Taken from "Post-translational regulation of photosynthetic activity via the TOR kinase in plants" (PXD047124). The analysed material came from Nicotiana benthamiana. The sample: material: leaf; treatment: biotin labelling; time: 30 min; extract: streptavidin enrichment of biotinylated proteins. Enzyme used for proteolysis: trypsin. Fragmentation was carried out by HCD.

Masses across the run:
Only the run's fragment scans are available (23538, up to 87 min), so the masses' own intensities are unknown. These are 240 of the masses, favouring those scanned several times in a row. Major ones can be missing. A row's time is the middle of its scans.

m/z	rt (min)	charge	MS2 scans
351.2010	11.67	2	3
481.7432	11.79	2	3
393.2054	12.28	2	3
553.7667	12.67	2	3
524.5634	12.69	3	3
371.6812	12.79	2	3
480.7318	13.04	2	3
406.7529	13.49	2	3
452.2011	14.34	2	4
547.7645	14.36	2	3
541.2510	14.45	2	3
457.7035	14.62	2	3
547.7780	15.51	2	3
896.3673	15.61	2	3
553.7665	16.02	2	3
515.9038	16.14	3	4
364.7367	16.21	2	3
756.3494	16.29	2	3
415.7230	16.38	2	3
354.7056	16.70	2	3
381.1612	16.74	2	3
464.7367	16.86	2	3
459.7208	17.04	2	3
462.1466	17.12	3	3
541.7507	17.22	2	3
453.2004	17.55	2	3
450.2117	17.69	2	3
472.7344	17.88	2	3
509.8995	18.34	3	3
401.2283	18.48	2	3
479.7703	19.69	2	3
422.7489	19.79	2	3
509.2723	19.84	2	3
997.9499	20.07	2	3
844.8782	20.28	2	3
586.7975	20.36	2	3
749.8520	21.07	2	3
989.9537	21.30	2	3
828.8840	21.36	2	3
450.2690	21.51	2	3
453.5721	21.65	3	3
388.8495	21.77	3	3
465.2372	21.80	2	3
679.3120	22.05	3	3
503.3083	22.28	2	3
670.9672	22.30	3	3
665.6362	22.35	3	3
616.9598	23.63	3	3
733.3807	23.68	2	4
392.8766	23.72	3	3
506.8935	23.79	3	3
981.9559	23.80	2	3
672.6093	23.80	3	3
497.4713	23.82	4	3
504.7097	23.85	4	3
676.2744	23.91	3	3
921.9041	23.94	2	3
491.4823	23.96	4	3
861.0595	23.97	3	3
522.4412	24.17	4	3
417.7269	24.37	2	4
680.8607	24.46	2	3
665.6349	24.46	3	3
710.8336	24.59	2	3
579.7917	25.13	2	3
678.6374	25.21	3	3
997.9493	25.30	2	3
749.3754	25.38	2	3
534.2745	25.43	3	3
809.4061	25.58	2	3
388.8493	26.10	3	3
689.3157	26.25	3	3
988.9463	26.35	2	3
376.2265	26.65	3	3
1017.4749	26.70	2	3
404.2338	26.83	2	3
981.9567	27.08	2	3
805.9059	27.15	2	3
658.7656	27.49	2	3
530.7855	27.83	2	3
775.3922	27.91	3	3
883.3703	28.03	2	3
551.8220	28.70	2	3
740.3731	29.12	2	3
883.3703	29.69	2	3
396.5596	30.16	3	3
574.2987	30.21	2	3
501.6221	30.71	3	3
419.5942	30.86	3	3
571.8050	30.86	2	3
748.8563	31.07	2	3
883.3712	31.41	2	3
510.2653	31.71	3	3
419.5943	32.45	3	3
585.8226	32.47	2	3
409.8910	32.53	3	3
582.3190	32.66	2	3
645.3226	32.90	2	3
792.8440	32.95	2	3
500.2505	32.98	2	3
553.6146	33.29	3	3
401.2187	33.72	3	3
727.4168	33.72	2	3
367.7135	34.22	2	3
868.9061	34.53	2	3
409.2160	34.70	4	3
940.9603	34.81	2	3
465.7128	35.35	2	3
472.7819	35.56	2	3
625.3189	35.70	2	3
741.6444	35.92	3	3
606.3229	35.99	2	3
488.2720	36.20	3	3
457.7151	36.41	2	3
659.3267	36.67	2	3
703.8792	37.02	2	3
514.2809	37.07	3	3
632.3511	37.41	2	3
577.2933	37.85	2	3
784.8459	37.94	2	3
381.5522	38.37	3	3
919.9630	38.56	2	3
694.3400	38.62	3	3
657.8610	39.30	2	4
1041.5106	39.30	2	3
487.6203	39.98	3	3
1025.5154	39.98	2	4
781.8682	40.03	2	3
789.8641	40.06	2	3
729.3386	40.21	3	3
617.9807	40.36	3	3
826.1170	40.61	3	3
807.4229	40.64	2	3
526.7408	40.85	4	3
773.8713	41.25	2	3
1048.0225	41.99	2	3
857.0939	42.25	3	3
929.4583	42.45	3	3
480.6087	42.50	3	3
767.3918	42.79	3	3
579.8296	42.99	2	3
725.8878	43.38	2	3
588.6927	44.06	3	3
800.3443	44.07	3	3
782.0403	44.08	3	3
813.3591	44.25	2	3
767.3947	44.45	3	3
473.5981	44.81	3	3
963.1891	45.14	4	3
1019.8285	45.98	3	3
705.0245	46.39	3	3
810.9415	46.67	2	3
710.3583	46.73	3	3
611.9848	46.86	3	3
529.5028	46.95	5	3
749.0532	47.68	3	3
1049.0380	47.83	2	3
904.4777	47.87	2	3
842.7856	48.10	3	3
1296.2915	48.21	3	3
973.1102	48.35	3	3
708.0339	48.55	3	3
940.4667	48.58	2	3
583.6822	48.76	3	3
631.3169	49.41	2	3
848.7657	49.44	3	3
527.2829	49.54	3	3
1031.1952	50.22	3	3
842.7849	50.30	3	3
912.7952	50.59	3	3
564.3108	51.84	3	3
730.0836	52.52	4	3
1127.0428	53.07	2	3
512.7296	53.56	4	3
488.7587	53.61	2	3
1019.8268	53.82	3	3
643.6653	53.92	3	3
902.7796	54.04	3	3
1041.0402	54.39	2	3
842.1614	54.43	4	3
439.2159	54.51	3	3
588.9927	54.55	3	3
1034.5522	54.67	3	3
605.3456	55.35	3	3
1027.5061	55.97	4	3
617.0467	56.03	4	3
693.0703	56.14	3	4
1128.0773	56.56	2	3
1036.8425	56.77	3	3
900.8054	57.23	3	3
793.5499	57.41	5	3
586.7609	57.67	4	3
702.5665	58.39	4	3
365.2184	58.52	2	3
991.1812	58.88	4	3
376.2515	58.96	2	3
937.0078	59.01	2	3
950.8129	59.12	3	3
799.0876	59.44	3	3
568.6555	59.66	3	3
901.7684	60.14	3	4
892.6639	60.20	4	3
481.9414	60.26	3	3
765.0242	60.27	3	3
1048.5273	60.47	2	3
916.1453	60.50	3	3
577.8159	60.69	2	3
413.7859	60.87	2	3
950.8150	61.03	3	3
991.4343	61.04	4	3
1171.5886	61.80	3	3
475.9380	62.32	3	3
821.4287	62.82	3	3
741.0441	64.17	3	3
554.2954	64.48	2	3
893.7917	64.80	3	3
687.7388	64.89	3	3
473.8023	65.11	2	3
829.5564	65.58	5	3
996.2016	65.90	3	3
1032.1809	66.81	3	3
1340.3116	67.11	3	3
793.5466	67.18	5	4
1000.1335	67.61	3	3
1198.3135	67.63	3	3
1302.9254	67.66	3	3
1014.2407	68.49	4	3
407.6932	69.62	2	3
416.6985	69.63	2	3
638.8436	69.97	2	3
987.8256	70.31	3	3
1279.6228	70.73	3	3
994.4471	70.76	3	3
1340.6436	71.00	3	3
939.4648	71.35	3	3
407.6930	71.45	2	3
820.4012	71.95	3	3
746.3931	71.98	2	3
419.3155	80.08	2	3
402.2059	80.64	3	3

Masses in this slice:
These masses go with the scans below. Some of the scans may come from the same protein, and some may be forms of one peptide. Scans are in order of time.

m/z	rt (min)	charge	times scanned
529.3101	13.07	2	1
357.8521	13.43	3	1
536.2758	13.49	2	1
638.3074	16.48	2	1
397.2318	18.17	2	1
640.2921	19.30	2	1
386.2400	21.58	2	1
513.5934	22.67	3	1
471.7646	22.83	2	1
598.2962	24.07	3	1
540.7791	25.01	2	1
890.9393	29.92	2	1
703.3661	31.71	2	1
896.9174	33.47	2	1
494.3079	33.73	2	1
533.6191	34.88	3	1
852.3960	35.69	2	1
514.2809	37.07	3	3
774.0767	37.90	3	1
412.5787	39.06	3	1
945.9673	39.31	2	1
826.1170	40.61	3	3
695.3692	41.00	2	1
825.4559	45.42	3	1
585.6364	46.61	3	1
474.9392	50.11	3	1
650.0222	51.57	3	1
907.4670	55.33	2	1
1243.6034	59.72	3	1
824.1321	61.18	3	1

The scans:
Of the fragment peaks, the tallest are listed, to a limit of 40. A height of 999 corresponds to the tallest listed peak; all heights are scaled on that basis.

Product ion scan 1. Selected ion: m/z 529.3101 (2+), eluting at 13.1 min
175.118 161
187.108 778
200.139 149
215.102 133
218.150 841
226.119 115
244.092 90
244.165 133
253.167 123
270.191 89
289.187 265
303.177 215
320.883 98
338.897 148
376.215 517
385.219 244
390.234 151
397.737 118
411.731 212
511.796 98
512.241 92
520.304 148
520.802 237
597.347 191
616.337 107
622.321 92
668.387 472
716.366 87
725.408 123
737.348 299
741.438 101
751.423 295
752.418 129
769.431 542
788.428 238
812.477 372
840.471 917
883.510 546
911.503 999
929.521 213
Candidate: LRGQAAATAAK (secure, 99%)
What each peak is:
911.503  b10
840.471  b9
218.150  y2
883.510  a10
769.431  b8
376.215  b8-H2O++
668.387  b7
812.477  a9
751.423  b8-H2O
289.187  y3
385.219  b8++
788.428  y9
520.802  precursor-NH3++
411.731  b9-H2O++
597.347  b6
390.234  y4
200.139  y2-H2O
520.304  precursor-H2O++
253.167  b2-NH3
741.438  a8
270.191  b2

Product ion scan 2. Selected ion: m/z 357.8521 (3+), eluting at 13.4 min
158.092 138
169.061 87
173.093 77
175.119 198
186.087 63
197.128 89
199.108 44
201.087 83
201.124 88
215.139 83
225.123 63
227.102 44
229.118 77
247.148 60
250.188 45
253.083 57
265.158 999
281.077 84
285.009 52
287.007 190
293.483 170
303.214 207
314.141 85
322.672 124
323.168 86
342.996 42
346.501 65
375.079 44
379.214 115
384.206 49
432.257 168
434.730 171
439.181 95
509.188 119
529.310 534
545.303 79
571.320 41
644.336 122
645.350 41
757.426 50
Candidate: NAELDPEKR (secure, 99%)
What each peak is:
265.158  y4++
529.310  y4
303.214  y2
175.119  y1
434.730  y7-H2O++
432.257  y3
158.092  a2
322.672  y5++
644.336  y5
379.214  y6++
201.124  LD-CO internal
169.061  b2-NH3
201.087  AE internal
173.093  AE-CO internal
229.118  LD internal
186.087  b2
757.426  y6
199.108  PE-CO internal
227.102  PE internal

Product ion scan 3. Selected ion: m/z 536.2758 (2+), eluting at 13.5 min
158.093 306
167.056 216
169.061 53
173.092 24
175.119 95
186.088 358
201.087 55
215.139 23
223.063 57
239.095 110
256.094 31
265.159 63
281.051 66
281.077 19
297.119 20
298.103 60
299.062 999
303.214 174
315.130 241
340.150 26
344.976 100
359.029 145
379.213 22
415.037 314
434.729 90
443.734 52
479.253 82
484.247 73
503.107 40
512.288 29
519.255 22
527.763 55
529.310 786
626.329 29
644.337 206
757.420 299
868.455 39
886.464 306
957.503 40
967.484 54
The same neutral mass as scan 2, in a different charge state and at about the same time. Recurring here: scan 2's b2, y1, y2, y4, y4++, y5, y6 and y6++.
Candidate: NAELDPEKR (secure, 99%)
What each peak is:
529.310  y4
186.088  b2
158.093  a2
886.464  y7
757.420  y6
315.130  b3
644.337  y5
303.214  y2
175.119  y1
434.729  y7-H2O++
479.253  y8++
265.159  y4++
298.103  b3-NH3
201.087  AE internal
527.763  precursor-NH3++
169.061  b2-NH3
443.734  y7++
957.503  y8
868.455  y7-H2O
626.329  y5-H2O
512.288  y4-NH3
173.092  AE-CO internal
379.213  y6++
297.119  b3-H2O

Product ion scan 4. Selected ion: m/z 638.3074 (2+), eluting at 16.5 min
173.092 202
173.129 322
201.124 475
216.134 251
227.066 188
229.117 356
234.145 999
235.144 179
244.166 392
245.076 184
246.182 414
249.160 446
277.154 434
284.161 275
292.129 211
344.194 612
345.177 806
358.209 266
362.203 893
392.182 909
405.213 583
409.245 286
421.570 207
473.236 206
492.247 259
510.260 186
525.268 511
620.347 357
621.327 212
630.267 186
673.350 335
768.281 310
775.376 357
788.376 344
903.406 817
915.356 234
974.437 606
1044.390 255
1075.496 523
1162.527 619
Candidate: no reliable match

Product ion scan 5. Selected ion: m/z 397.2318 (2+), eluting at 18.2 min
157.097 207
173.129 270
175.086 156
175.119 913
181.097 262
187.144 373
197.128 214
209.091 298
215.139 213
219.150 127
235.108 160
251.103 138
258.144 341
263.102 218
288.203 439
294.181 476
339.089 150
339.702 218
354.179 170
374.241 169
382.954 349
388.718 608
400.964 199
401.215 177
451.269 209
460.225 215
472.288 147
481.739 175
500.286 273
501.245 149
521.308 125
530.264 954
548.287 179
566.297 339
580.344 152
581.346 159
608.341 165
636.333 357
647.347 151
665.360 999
Candidate: KGAGSVFK (secure, 98%)
What each peak is:
665.360  y7
388.718  precursor-NH3++
294.181  y2
500.286  b6
401.215  b5
608.341  y6
647.347  b7
472.288  a6

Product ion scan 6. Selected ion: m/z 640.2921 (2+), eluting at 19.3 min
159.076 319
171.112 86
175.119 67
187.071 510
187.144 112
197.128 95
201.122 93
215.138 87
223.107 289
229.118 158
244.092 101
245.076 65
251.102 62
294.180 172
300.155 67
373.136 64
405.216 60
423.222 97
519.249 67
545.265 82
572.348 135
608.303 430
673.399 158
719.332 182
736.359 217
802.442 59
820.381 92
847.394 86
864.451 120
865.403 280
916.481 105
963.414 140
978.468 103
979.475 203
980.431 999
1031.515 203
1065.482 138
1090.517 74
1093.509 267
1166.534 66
Candidate: GEIDEQGQEFK (secure, 99%)
What each peak is:
980.431  y8
187.071  b2
608.303  y5
159.076  a2
865.403  y7
1093.509  y9
736.359  y6
719.332  y6-NH3
294.180  y2
229.118  ID internal
423.222  y3
201.122  ID-CO internal
847.394  y7-H2O
300.155  b3
245.076  DE internal
373.136  DEQ internal
405.216  y3-H2O

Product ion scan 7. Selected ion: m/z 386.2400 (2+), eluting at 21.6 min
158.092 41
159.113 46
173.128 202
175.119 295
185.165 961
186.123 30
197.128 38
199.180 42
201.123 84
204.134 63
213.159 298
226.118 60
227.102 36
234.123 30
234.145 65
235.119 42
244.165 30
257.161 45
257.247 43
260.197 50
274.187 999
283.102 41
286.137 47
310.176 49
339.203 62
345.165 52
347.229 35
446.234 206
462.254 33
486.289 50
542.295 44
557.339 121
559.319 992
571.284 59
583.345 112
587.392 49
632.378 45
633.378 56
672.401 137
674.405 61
Candidate: VILGDVR (secure, 99%)
What each peak is:
274.187  y2
559.319  y5
185.165  a2
213.159  b2
175.119  y1
446.234  y4
672.401  y6
286.137  LGD internal
257.161  y2-NH3
542.295  y5-NH3
158.092  y1-NH3

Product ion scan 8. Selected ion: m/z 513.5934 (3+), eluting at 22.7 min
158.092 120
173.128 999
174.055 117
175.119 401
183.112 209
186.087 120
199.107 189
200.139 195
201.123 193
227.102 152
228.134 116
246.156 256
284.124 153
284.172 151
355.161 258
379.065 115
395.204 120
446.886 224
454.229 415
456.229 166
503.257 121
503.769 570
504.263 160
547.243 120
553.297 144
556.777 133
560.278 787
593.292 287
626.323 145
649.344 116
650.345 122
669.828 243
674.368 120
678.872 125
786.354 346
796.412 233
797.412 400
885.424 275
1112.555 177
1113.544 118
Candidate: SIPEGAVVC[Carbamidomethyl]NVEHK (probable, 90%)
What each peak is:
173.128  a2
454.229  PEGAV internal
786.354  y6
885.424  y7
355.161  PEGA internal
669.828  y12++
446.886  y12+++
183.112  b2-H2O
201.123  b2
1112.555  y10
284.124  PEG internal
284.172  y2
626.323  y5
553.297  PEGAVV internal
556.777  y10++
395.204  y3-H2O
228.134  GAV internal

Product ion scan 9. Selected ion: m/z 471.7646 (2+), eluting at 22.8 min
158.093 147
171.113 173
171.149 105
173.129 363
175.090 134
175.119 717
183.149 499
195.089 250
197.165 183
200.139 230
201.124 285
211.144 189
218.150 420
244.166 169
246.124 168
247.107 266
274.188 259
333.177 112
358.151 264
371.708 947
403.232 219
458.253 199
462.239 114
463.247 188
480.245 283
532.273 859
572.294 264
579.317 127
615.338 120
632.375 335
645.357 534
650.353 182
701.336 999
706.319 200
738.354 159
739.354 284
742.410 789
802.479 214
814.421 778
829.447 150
Candidate: LSPIEEVR (secure, 99%)
What each peak is:
371.708  y6++
532.273  y4
742.410  y6
175.119  y1
645.357  y5
183.149  PI-CO internal
173.129  a2
201.124  b2
274.188  y2
403.232  y3
211.144  PI internal
829.447  y7
158.093  y1-NH3
Likely also present: QYAVFDAK, 2+, precursor 471.24. Ions: y2 218.150, y3 333.177, y4 480.245, y5 579.317, y6 650.353

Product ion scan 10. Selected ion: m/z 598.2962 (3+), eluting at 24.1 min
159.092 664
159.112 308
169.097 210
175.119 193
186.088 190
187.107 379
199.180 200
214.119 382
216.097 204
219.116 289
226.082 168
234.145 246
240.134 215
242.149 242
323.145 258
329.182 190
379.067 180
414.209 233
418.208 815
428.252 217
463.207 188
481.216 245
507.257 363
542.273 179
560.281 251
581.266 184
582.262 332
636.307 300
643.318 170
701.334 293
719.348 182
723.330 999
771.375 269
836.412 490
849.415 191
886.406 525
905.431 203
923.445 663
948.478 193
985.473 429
Candidate: VSAGLAENQSLSEAW[Oxidation]SK (favoured, 75%)
What each peak is:
723.330  y6
418.208  y3-H2O
159.092  imm W
923.445  y8
836.412  y7
187.107  b2
507.257  y4
159.112  a2
636.307  y5
234.145  y2
242.149  AGL internal
428.252  b5
240.134  b3-H2O
169.097  b2-H2O
216.097  QS internal
905.431  y8-H2O
329.182  QSL internal

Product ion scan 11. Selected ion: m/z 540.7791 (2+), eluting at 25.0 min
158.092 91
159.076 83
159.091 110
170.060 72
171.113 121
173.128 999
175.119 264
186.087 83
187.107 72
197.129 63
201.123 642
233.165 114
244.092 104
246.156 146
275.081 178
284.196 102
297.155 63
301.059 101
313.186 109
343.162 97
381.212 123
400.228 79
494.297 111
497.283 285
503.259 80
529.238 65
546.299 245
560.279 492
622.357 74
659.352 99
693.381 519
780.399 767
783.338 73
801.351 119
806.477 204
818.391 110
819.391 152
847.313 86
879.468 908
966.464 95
Candidate: NC[Carbamidomethyl]LAQLYAK (secure, 99%)
What each peak is:
201.123  y2-NH3
806.477  y7
275.081  b2
381.212  y3
494.297  y4
313.186  LAQ internal
622.357  y5

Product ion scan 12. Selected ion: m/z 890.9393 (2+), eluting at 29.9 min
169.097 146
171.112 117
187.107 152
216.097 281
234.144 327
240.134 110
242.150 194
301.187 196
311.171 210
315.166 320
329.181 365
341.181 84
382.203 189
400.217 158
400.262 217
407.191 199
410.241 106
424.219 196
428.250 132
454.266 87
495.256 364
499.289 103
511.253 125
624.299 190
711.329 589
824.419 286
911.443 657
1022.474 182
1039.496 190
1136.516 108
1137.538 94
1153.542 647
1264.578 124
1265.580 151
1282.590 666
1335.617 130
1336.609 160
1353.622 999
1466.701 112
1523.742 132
Candidate: VSAGLAENQSLSEAW[Trp->Kynurenin]SK (probable, 90%)
What each peak is:
1353.622  y12
1282.590  y11
911.443  y8
1153.542  y10
711.329  y6
329.181  QSL internal
495.256  y4
234.144  y2
315.166  b4
824.419  y7
216.097  QS internal
311.171  QSL-H2O internal
407.191  y3-NH3
424.219  y3
242.150  AGL internal
624.299  y5
1039.496  y9
1022.474  y9-NH3
1336.609  y12-NH3
187.107  b2
1265.580  y11-NH3
169.097  b2-H2O
428.250  b5
1523.742  y14
1335.617  y12-H2O
511.253  y9-H2O++
1264.578  y11-H2O
171.112  GL internal
1466.701  y13
240.134  b3-H2O
1136.516  y10-NH3
410.241  b5-H2O
499.289  b6

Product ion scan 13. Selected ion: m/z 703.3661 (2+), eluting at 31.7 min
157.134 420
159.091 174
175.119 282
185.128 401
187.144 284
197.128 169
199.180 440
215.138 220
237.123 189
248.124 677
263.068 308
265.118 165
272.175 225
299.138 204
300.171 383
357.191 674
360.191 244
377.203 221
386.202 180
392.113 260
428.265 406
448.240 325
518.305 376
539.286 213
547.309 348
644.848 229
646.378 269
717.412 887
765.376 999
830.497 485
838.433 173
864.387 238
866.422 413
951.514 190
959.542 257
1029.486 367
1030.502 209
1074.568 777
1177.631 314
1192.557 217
Candidate: ALM[Oxidation]DEIAVVATEK (secure, 99%)
What each peak is:
717.412  y7
1074.568  y10
830.497  y8
157.134  a2
185.128  b2
547.309  y5
448.240  y4
646.378  y6
392.113  M[Oxidation]DE internal
959.542  y9
377.203  y3
Likely also present: LTYYTPEYQTK, 2+, precursor 703.85. Ions: b2 215.138, y4 539.286, y6 765.376, y7 866.422, y8 1029.486, y9 1192.557

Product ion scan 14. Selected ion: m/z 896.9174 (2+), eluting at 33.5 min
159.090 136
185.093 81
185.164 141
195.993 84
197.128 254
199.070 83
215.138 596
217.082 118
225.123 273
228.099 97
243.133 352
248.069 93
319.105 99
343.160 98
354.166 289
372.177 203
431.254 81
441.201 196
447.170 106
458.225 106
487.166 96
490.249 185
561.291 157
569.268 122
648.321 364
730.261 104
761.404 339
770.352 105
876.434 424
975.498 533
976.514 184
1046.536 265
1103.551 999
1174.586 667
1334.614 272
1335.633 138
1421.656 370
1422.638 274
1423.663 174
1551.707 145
Candidate: ELESC[Carbamidomethyl]AGAVDLSADLDK (secure, 99%)
What each peak is:
1103.551  y11
1174.586  y12
215.138  a2
975.498  y9
876.434  y8
1421.656  y14
648.321  y6
243.133  b2
761.404  y7
354.166  b3-H2O
225.123  b2-H2O
1334.614  y13
1046.536  y10
372.177  b3
441.201  b4-H2O
490.249  y4
561.291  y5
217.082  ES internal
319.105  SC[Carbamidomethyl]A internal
343.160  GAVD internal
248.069  SC[Carbamidomethyl] internal
199.070  ES-H2O internal

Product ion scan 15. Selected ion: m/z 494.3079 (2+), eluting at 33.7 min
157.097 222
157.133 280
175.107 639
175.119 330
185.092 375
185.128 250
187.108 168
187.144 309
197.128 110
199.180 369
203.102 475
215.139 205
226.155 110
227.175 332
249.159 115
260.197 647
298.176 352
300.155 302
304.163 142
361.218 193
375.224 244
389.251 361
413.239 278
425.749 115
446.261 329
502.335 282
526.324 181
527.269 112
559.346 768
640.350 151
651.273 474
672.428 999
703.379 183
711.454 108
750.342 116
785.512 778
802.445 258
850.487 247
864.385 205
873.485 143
Candidate: TTILLADLK (secure, 99%)
What each peak is:
672.428  y6
785.512  y7
559.346  y5
260.197  y2
175.107  a2
203.102  b2
185.092  b2-H2O
199.180  IL-CO internal
298.176  b3-H2O
227.175  IL internal
446.261  y4
187.144  TI-CO internal
300.155  LAD internal
375.224  y3
215.139  TI internal
197.128  TI-H2O internal
Likely also present: LAVEAWGLK, 2+, precursor 493.79. Ions: b2 185.128, b4 413.239, y6 703.379, y7 802.445, y8 873.485

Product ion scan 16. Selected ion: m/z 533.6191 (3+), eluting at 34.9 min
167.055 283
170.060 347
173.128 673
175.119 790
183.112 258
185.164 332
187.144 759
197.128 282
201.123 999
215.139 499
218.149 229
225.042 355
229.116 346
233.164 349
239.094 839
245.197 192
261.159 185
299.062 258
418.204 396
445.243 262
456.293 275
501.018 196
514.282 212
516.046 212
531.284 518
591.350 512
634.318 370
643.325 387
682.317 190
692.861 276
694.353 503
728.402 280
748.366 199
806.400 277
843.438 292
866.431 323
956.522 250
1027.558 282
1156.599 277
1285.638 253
Candidate: ITVEEALDHPYLAK (secure, 99%)
What each peak is:
201.123  y2-NH3
187.144  a2
591.350  y5
215.139  b2
643.325  b6
634.318  y11-H2O++
229.116  VE internal
843.438  y7
197.128  b2-H2O
1027.558  y9
728.402  y6
1156.599  y10
692.861  y12++
445.243  PYLA internal
1285.638  y11
956.522  y8
218.149  y2
514.282  y9++

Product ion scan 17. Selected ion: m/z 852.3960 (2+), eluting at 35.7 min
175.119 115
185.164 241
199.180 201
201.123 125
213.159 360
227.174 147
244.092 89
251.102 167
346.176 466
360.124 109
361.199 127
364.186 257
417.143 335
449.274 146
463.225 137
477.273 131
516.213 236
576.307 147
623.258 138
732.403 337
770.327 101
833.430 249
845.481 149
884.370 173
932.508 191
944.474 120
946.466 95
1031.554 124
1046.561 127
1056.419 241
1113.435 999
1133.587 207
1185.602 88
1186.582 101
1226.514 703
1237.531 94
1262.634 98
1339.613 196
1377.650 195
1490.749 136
Candidate: YSIIIGGDNFGC[Carbamidomethyl]GSSR at M+1 (uncertain, 50%); else YSLIIGGDNFGC[Carbamidomethyl]GSSR at M+1 (uncertain, 50%)
What each peak is, assuming the first:
1113.435  y11
1226.514  y12
346.176  b3-H2O
364.186  b3
1056.419  y10
199.180  II-CO internal
1339.613  y13
884.370  y8
251.102  b2
227.174  II internal
449.274  a4
623.258  y6
477.273  b4
201.123  SI internal
175.119  y1
770.327  y7

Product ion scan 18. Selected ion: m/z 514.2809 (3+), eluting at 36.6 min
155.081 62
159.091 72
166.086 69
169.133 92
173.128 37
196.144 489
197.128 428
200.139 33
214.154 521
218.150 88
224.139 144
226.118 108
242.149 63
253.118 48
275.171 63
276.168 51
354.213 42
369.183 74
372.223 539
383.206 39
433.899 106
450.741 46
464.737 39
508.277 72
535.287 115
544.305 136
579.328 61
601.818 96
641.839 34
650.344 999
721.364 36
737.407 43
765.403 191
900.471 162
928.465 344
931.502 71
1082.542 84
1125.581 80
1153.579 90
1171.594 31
Candidate: QIPDRPLWYPGAK (secure, 99%)
What each peak is:
650.344  y11++
372.223  y4
214.154  a2
765.403  PDRPLW internal
224.139  b2-H2O
544.305  y9++
535.287  y5
226.118  PGA internal
433.899  y11+++
601.818  y10++
218.150  y2
508.277  precursor-H2O+++
159.091  imm W
931.502  y8
275.171  y3
242.149  b2
155.081  PG internal
579.328  PDRPL internal
354.213  y4-H2O
721.364  y6
200.139  y2-H2O

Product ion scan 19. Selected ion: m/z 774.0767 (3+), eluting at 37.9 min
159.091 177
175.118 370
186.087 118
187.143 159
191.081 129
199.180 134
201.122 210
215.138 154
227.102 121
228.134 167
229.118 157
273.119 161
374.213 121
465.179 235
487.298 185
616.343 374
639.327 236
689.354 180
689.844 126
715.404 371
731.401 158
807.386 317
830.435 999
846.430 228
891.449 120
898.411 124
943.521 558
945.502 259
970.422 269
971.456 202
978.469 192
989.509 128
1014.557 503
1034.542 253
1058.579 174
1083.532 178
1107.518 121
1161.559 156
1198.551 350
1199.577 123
Candidate: IM[Oxidation]IHQPLGGASGQAIDVEIQAR (probable, 90%)
What each peak is:
830.435  y7
943.521  y8
1014.557  y9
616.343  y5
715.404  y6
175.118  y1
945.502  b9-H2O
1034.542  b10
639.327  b5
201.122  ID-CO internal
487.298  y4
689.354  b14++
228.134  LGG internal
273.119  SGQ internal
229.118  ID internal
1161.559  b12-NH3
374.213  b3
186.087  GQ internal

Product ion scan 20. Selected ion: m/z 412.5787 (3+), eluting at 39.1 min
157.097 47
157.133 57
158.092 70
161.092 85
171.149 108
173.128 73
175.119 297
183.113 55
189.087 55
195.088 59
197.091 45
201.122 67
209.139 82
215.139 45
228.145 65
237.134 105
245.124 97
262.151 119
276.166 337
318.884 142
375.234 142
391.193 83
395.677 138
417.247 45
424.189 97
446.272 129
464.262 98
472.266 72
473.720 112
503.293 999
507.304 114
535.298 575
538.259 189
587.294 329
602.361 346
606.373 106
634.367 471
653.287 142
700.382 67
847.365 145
Candidate: HVGLGAVVGAISR (secure, 99%)
What each peak is:
503.293  y5
535.298  b6
634.367  b7
602.361  y6
175.119  y1
375.234  y3
446.272  y4
262.151  y2
507.304  a6
606.373  a7
237.134  b2
464.262  b5
245.124  y2-NH3
209.139  a2
173.128  IS-CO internal
158.092  y1-NH3
201.122  IS internal
183.113  IS-H2O internal
157.097  VG internal

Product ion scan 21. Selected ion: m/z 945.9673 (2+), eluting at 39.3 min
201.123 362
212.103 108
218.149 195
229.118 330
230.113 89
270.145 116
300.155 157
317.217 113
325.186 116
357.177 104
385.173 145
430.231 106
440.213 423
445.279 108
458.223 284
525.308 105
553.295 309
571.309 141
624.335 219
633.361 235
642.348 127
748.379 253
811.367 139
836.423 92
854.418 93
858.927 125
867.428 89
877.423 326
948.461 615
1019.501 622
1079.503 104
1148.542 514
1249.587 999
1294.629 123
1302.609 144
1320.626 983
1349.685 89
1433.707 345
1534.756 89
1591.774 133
Candidate: DIAGTLATEAAEDSTQVAK (secure, 99%)
What each peak is:
1249.587  y12
1320.626  y13
1019.501  y10
948.461  y9
1148.542  y11
440.213  b5-H2O
201.123  a2
1433.707  y14
229.118  b2
877.423  y8
553.295  b6-H2O
458.223  b5
748.379  y7
633.361  y6
624.335  b7-H2O
218.149  y2
300.155  b3
1302.609  y13-H2O
571.309  b6
1591.774  y16
642.348  b7
317.217  y3
212.103  TQ-H2O internal
445.279  y4
430.231  a5
357.177  b4
854.418  b9-H2O
230.113  TQ internal
1534.756  y15

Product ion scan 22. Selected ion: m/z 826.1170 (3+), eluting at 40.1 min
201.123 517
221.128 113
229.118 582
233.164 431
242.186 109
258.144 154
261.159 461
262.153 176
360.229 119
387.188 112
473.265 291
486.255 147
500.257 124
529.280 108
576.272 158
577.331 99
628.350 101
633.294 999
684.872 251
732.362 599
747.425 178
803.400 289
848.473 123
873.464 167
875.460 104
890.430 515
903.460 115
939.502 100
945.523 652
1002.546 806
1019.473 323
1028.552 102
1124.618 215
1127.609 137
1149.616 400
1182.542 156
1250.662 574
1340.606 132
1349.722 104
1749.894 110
Candidate: VETGVLKPGM[Oxidation]VVTFGPTGLTTEVK (secure, 98%)
What each peak is:
1002.546  y10
945.523  y9
229.118  b2
1250.662  y12
201.123  a2
1149.616  y11
473.265  y9++
1124.618  y22++
747.425  y7
258.144  TGV internal
486.255  b5
1127.609  b11
500.257  PGM[Oxidation]VV internal
848.473  y8
387.188  b4
1749.894  y17
242.186  LK internal
875.460  y17++
1349.722  y13
1028.552  b10
939.502  y18++

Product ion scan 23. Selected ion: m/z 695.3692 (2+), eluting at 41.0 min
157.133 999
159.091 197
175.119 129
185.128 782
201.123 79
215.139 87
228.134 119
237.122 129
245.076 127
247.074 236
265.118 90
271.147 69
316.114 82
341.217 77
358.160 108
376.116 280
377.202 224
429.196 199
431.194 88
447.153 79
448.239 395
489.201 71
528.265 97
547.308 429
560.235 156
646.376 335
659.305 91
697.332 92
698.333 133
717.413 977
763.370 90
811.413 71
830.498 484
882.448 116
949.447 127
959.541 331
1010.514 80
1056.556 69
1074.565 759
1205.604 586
Compared with scan 13, this peptide measures about 15.99 Da lighter. Recurring here: that scan's y3, y4, y5, y6, y7, y8, y9 and y10.
Candidate: ALMDEIAVVATEK (secure, 99%)
What each peak is:
157.133  a2
717.413  y7
185.128  b2
1074.565  y10
1205.604  y11
830.498  y8
547.308  y5
448.239  y4
646.376  y6
959.541  y9
376.116  MDE internal
247.074  MD internal
377.202  y3
429.196  DEIA internal
560.235  b5
245.076  DE internal
358.160  DEI internal
431.194  b4
341.217  AVVA internal
489.201  LMDE internal
1056.556  y10-H2O

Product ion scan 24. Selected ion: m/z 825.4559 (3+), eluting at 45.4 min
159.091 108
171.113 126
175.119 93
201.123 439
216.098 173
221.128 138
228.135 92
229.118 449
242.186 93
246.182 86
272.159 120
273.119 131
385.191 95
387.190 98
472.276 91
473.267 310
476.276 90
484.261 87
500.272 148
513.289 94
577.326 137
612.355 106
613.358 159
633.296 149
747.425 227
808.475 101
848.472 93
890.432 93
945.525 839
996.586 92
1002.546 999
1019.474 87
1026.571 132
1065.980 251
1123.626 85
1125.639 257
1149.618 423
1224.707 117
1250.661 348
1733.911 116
Candidate: VETGVLKPGMLVTFGPTGLTTEVK (secure, 98%)
What each peak is:
1002.546  y10
945.525  y9
229.118  b2
201.123  a2
1149.618  y11
1250.661  y12
473.267  y9++
1125.639  b11
747.425  y7
577.326  y5
171.113  GL internal
272.159  TGL internal
1224.707  b12
387.190  b4
242.186  LK internal
848.472  y8
476.276  y4
246.182  y2
1123.626  y22++

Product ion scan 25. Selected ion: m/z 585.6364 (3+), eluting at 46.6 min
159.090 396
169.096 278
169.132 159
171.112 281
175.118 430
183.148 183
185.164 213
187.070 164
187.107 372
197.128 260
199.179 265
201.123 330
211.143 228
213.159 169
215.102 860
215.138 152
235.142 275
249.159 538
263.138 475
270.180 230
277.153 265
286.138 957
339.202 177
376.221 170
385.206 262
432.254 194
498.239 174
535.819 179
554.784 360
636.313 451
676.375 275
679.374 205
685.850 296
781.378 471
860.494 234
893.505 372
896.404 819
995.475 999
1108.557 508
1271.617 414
Candidate: VDAVVYLVDAYDKER (uncertain, 45%); else VDAVVYLVDSFDKER (uncertain, 40%)
What each peak is, assuming the first:
995.475  y8
286.138  b3
215.102  b2
896.404  y7
249.159  YL-CO internal
1108.557  y9
263.138  VY internal
781.378  y6
636.313  y10++
175.118  y1
1271.617  y10
187.107  a2
554.784  y9++
685.850  y11++
171.112  AV internal
235.142  VY-CO internal
277.153  YL internal
385.206  b4
270.180  AVV internal
185.164  LV-CO internal
432.254  y3
498.239  y8++
376.221  VYL internal
213.159  LV internal
187.070  DA internal

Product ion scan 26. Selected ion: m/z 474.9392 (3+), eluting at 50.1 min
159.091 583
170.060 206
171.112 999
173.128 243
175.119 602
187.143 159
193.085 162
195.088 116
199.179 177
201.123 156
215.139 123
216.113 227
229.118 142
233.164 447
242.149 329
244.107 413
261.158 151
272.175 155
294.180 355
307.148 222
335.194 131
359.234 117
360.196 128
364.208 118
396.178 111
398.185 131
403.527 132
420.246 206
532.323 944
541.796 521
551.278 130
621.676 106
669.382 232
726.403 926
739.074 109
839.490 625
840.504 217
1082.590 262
Candidate: GIAVGWLGHPIFR (secure, 99%)
What each peak is:
171.112  b2
532.323  y4
726.403  y6
839.490  y7
175.119  y1
159.091  imm W
541.796  y9++
233.164  IF-CO internal
244.107  GW internal
242.149  b3
1082.590  y9
669.382  y5
216.113  GW-CO internal
420.246  y7++
261.158  IF internal
335.194  y5++
195.088  GH internal

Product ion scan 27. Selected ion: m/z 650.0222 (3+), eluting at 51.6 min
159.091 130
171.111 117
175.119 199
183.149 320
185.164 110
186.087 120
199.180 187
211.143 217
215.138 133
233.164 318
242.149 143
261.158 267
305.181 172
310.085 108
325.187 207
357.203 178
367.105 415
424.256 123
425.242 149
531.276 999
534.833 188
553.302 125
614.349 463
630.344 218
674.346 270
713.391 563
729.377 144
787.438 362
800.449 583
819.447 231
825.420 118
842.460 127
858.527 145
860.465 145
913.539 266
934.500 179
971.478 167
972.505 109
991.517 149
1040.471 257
Candidate: ANNFVFVSGVLGLVPETGK (probable, 90%)
What each peak is:
531.276  y5
800.449  y8
913.539  y9
630.344  y6
305.181  y3
186.087  b2

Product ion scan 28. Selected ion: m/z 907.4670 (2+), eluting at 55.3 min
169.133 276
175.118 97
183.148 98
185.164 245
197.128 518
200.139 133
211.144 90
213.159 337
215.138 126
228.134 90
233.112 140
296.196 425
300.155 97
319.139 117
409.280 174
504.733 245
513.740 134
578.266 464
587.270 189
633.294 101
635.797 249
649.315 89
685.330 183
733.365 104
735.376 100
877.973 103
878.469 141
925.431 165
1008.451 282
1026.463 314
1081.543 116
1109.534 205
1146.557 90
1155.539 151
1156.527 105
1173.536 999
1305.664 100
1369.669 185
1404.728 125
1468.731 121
Candidate: RM[Oxidation]PTFFETFPVVLVD (probable, 95%); else RMP[Oxidation]TFFETFPVVLVD (outside chance, 5%)
What each peak is, assuming the first:
1173.536  b9
197.128  PV internal
578.266  b9-H2O++
296.196  PVV internal
213.159  VL internal
1026.463  b8
1008.451  b8-H2O
169.133  PV-CO internal
635.797  b10++
504.733  b8-H2O++
185.164  VL-CO internal
1109.534  b9-CH4SO
587.270  b9++
1369.669  b11
685.330  b11++
409.280  PVVL internal
925.431  b7
1155.539  b9-H2O
233.112  y2
513.740  b8++
1404.728  b12-CH4SO
1468.731  b12
1156.527  b9-NH3
1305.664  b11-CH4SO
649.315  b5

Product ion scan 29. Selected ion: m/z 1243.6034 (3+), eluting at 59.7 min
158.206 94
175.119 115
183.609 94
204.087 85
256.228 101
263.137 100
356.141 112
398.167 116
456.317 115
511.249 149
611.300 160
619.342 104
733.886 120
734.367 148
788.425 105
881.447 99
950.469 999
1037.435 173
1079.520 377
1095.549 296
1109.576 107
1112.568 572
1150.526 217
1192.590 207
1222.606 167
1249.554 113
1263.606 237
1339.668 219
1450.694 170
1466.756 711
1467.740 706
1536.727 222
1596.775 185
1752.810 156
Candidate: QLLAHGYSEIPEEATYTNIEQFLEPLELC[Carbamidomethyl]YR at M+2 (uncertain, 60%); else QLLAHGYSEIPEEATYTN[Deamidated]IEQFLEPLELC[Carbamidomethyl]YR at M+1 (outside chance, 25%)
What each peak is, assuming the first:
950.469  y7
1467.740  b13
1112.568  b10
1079.520  y8
1095.549  b10-NH3
1339.668  y10
1192.590  y9
1596.775  y12
1450.694  b13-NH3
611.300  y4
734.367  b13++
175.119  y1

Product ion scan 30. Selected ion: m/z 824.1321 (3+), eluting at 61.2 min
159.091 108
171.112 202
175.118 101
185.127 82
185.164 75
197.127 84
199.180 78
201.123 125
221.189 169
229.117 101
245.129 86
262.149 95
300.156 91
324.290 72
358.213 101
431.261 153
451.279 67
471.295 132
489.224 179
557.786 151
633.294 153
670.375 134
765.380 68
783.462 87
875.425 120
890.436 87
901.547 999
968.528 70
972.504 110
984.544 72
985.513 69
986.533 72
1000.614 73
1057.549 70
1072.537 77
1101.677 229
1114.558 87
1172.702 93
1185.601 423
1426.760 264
Candidate: KELDALLSDEALATVPFLILGNK (probable, 90%)
What each peak is:
901.547  y8
1185.601  b11
1101.677  y10
171.112  LG internal
431.261  y4
557.786  b10++
670.375  b6
471.295  PFLI internal
201.123  LS internal
358.213  PFL internal
229.117  LD internal
1172.702  y11
300.156  LDA internal
1114.558  b10
783.462  b7
245.129  PF internal
197.127  VP internal
185.127  AL internal
1000.614  y9
984.544  y19-NH3++
985.513  b9
451.279  y8++

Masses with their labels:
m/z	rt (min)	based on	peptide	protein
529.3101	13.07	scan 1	LRGQAAATAAK	60S ribosomal protein L8 (A0A1U7VYE1)
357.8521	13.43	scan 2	NAELDPEKR	Chlorophyll a-b binding protein, chloroplastic (A0A1U7Z0W2)
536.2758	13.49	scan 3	NAELDPEKR	Chlorophyll a-b binding protein, chloroplastic (A0A1U7Z0W2)
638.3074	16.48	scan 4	unassigned	-
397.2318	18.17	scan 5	KGAGSVFK	60S ribosomal protein L8 (A0A1U7VYE1)
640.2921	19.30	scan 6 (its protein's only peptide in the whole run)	GEIDEQGQEFK	Cytochrome P450 98A2-like (A0A1U7VA94) (rests on one peptide)
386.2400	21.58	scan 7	VILGDVR	Phosphoenolpyruvate carboxylase (A0A1U7VJ78)
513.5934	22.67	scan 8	SIPEGAVVC[Carbamidomethyl]NVEHK	60S ribosomal protein L8 (A0A1U7VYE1)
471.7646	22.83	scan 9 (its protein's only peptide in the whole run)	LSPIEEVR	Uncharacterized protein LOC104233510 (A0A1U7XE32) (rests on one peptide)
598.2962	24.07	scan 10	VSAGLAENQSLSEAW[Oxidation]SK (uncertain)	psbB, if the peptide is right
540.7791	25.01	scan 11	NC[Carbamidomethyl]LAQLYAK	Phosphoenolpyruvate carboxylase (A0A1U7VJ78)
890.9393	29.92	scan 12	VSAGLAENQSLSEAW[Trp->Kynurenin]SK	psbB
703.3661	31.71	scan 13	ALM[Oxidation]DEIAVVATEK	Phosphoenolpyruvate carboxylase (A0A1U7VJ78)
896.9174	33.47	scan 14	ELESC[Carbamidomethyl]AGAVDLSADLDK	Plastid-lipid-associated protein 6, chloroplastic (A0A1S4ANG0)
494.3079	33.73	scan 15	TTILLADLK	Ribonuclease UK114 (A0A1U7VKW8)
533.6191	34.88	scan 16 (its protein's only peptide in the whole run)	ITVEEALDHPYLAK	Mitogen-activated protein kinase (A0A1U7YGV8) (rests on one peptide)
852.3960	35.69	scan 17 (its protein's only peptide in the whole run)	YSIIIGGDNFGC[Carbamidomethyl]GSSR at M+1 (I or L uncertain)	3-isopropylmalate dehydratase (A0A1U7VLH4) (rests on one peptide)
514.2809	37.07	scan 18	QIPDRPLWYPGAK	Chlorophyll a-b binding protein, chloroplastic (A0A1U7Z0W2)
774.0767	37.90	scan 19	IM[Oxidation]IHQPLGGASGQAIDVEIQAR	ATP-dependent Clp protease proteolytic subunit (A0A1U7Y432)
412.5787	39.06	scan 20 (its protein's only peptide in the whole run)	HVGLGAVVGAISR	SPX domain-containing membrane protein At4g22990-like isoform X1 (A0A1S4BAS3) (rests on one peptide)
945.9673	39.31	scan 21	DIAGTLATEAAEDSTQVAK	Kinesin-like protein KCA2 (A0A1U7WVG1)
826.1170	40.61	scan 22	VETGVLKPGM[Oxidation]VVTFGPTGLTTEVK	Elongation factor 1-alpha (P43643)
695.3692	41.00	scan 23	ALMDEIAVVATEK	Phosphoenolpyruvate carboxylase (A0A1U7VJ78)
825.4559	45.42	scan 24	VETGVLKPGMLVTFGPTGLTTEVK	a variant or close relative of Elongation factor 1-alpha (P43643)
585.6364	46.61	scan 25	VDAVVYLVDAYDKER (only a guess)	GTP-binding protein SAR1B-like (A0A1U7Y687), if the peptide is right
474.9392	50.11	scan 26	GIAVGWLGHPIFR	psbB
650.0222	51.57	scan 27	ANNFVFVSGVLGLVPETGK	Ribonuclease UK114 (A0A1U7VKW8)
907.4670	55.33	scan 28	RM[Oxidation]PTFFETFPVVLVD (site uncertain)	psbB
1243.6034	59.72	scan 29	QLLAHGYSEIPEEATYTNIEQFLEPLELC[Carbamidomethyl]YR at M+2 (uncertain)	Phosphoenolpyruvate carboxylase (A0A1U7VJ78)
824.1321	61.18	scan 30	KELDALLSDEALATVPFLILGNK	GTP-binding protein SAR1B-like (A0A1U7Y687)

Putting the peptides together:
- Scans 1, 5 and 8: 3 peptides of 60S ribosomal protein L8 (LOC104220747, A0A1U7VYE1, Nicotiana sylvestris). These scans cover residues 10-17, 106-119 and 246-256 of its 260 residues.
- Scans 2, 3 and 18: 2 peptides of Chlorophyll a-b binding protein, chloroplastic (LOC104249763, A0A1U7Z0W2, Nicotiana sylvestris). These scans cover residues 44-56 and 200-208 of its 284 residues.
- Scans 7, 11, 13, 23 and 29: 4 peptides of Phosphoenolpyruvate carboxylase (LOC104217758, A0A1U7VJ78, Nicotiana sylvestris). These scans cover residues 191-199, 369-375, 387-417 and 711-723 of its 966 residues.
- Scans 12, 26 and 28: 3 peptides of Photosystem II CP47 reaction center protein (psbB, Q3C1K3, Nicotiana sylvestris). These scans cover residues 288-304, 335-347 and 358-372 of its 508 residues. Scan 10 may belong here too.
- Scans 15 and 27: 2 peptides of Ribonuclease UK114 (LOC104214509, A0A1U7VKW8, Nicotiana sylvestris). These scans cover residues 85-103 and 137-145 of its 187 residues.
- Scans 22 and 24: 2 peptides of Elongation factor 1-alpha (P43643, Nicotiana tabacum) or of its close relatives.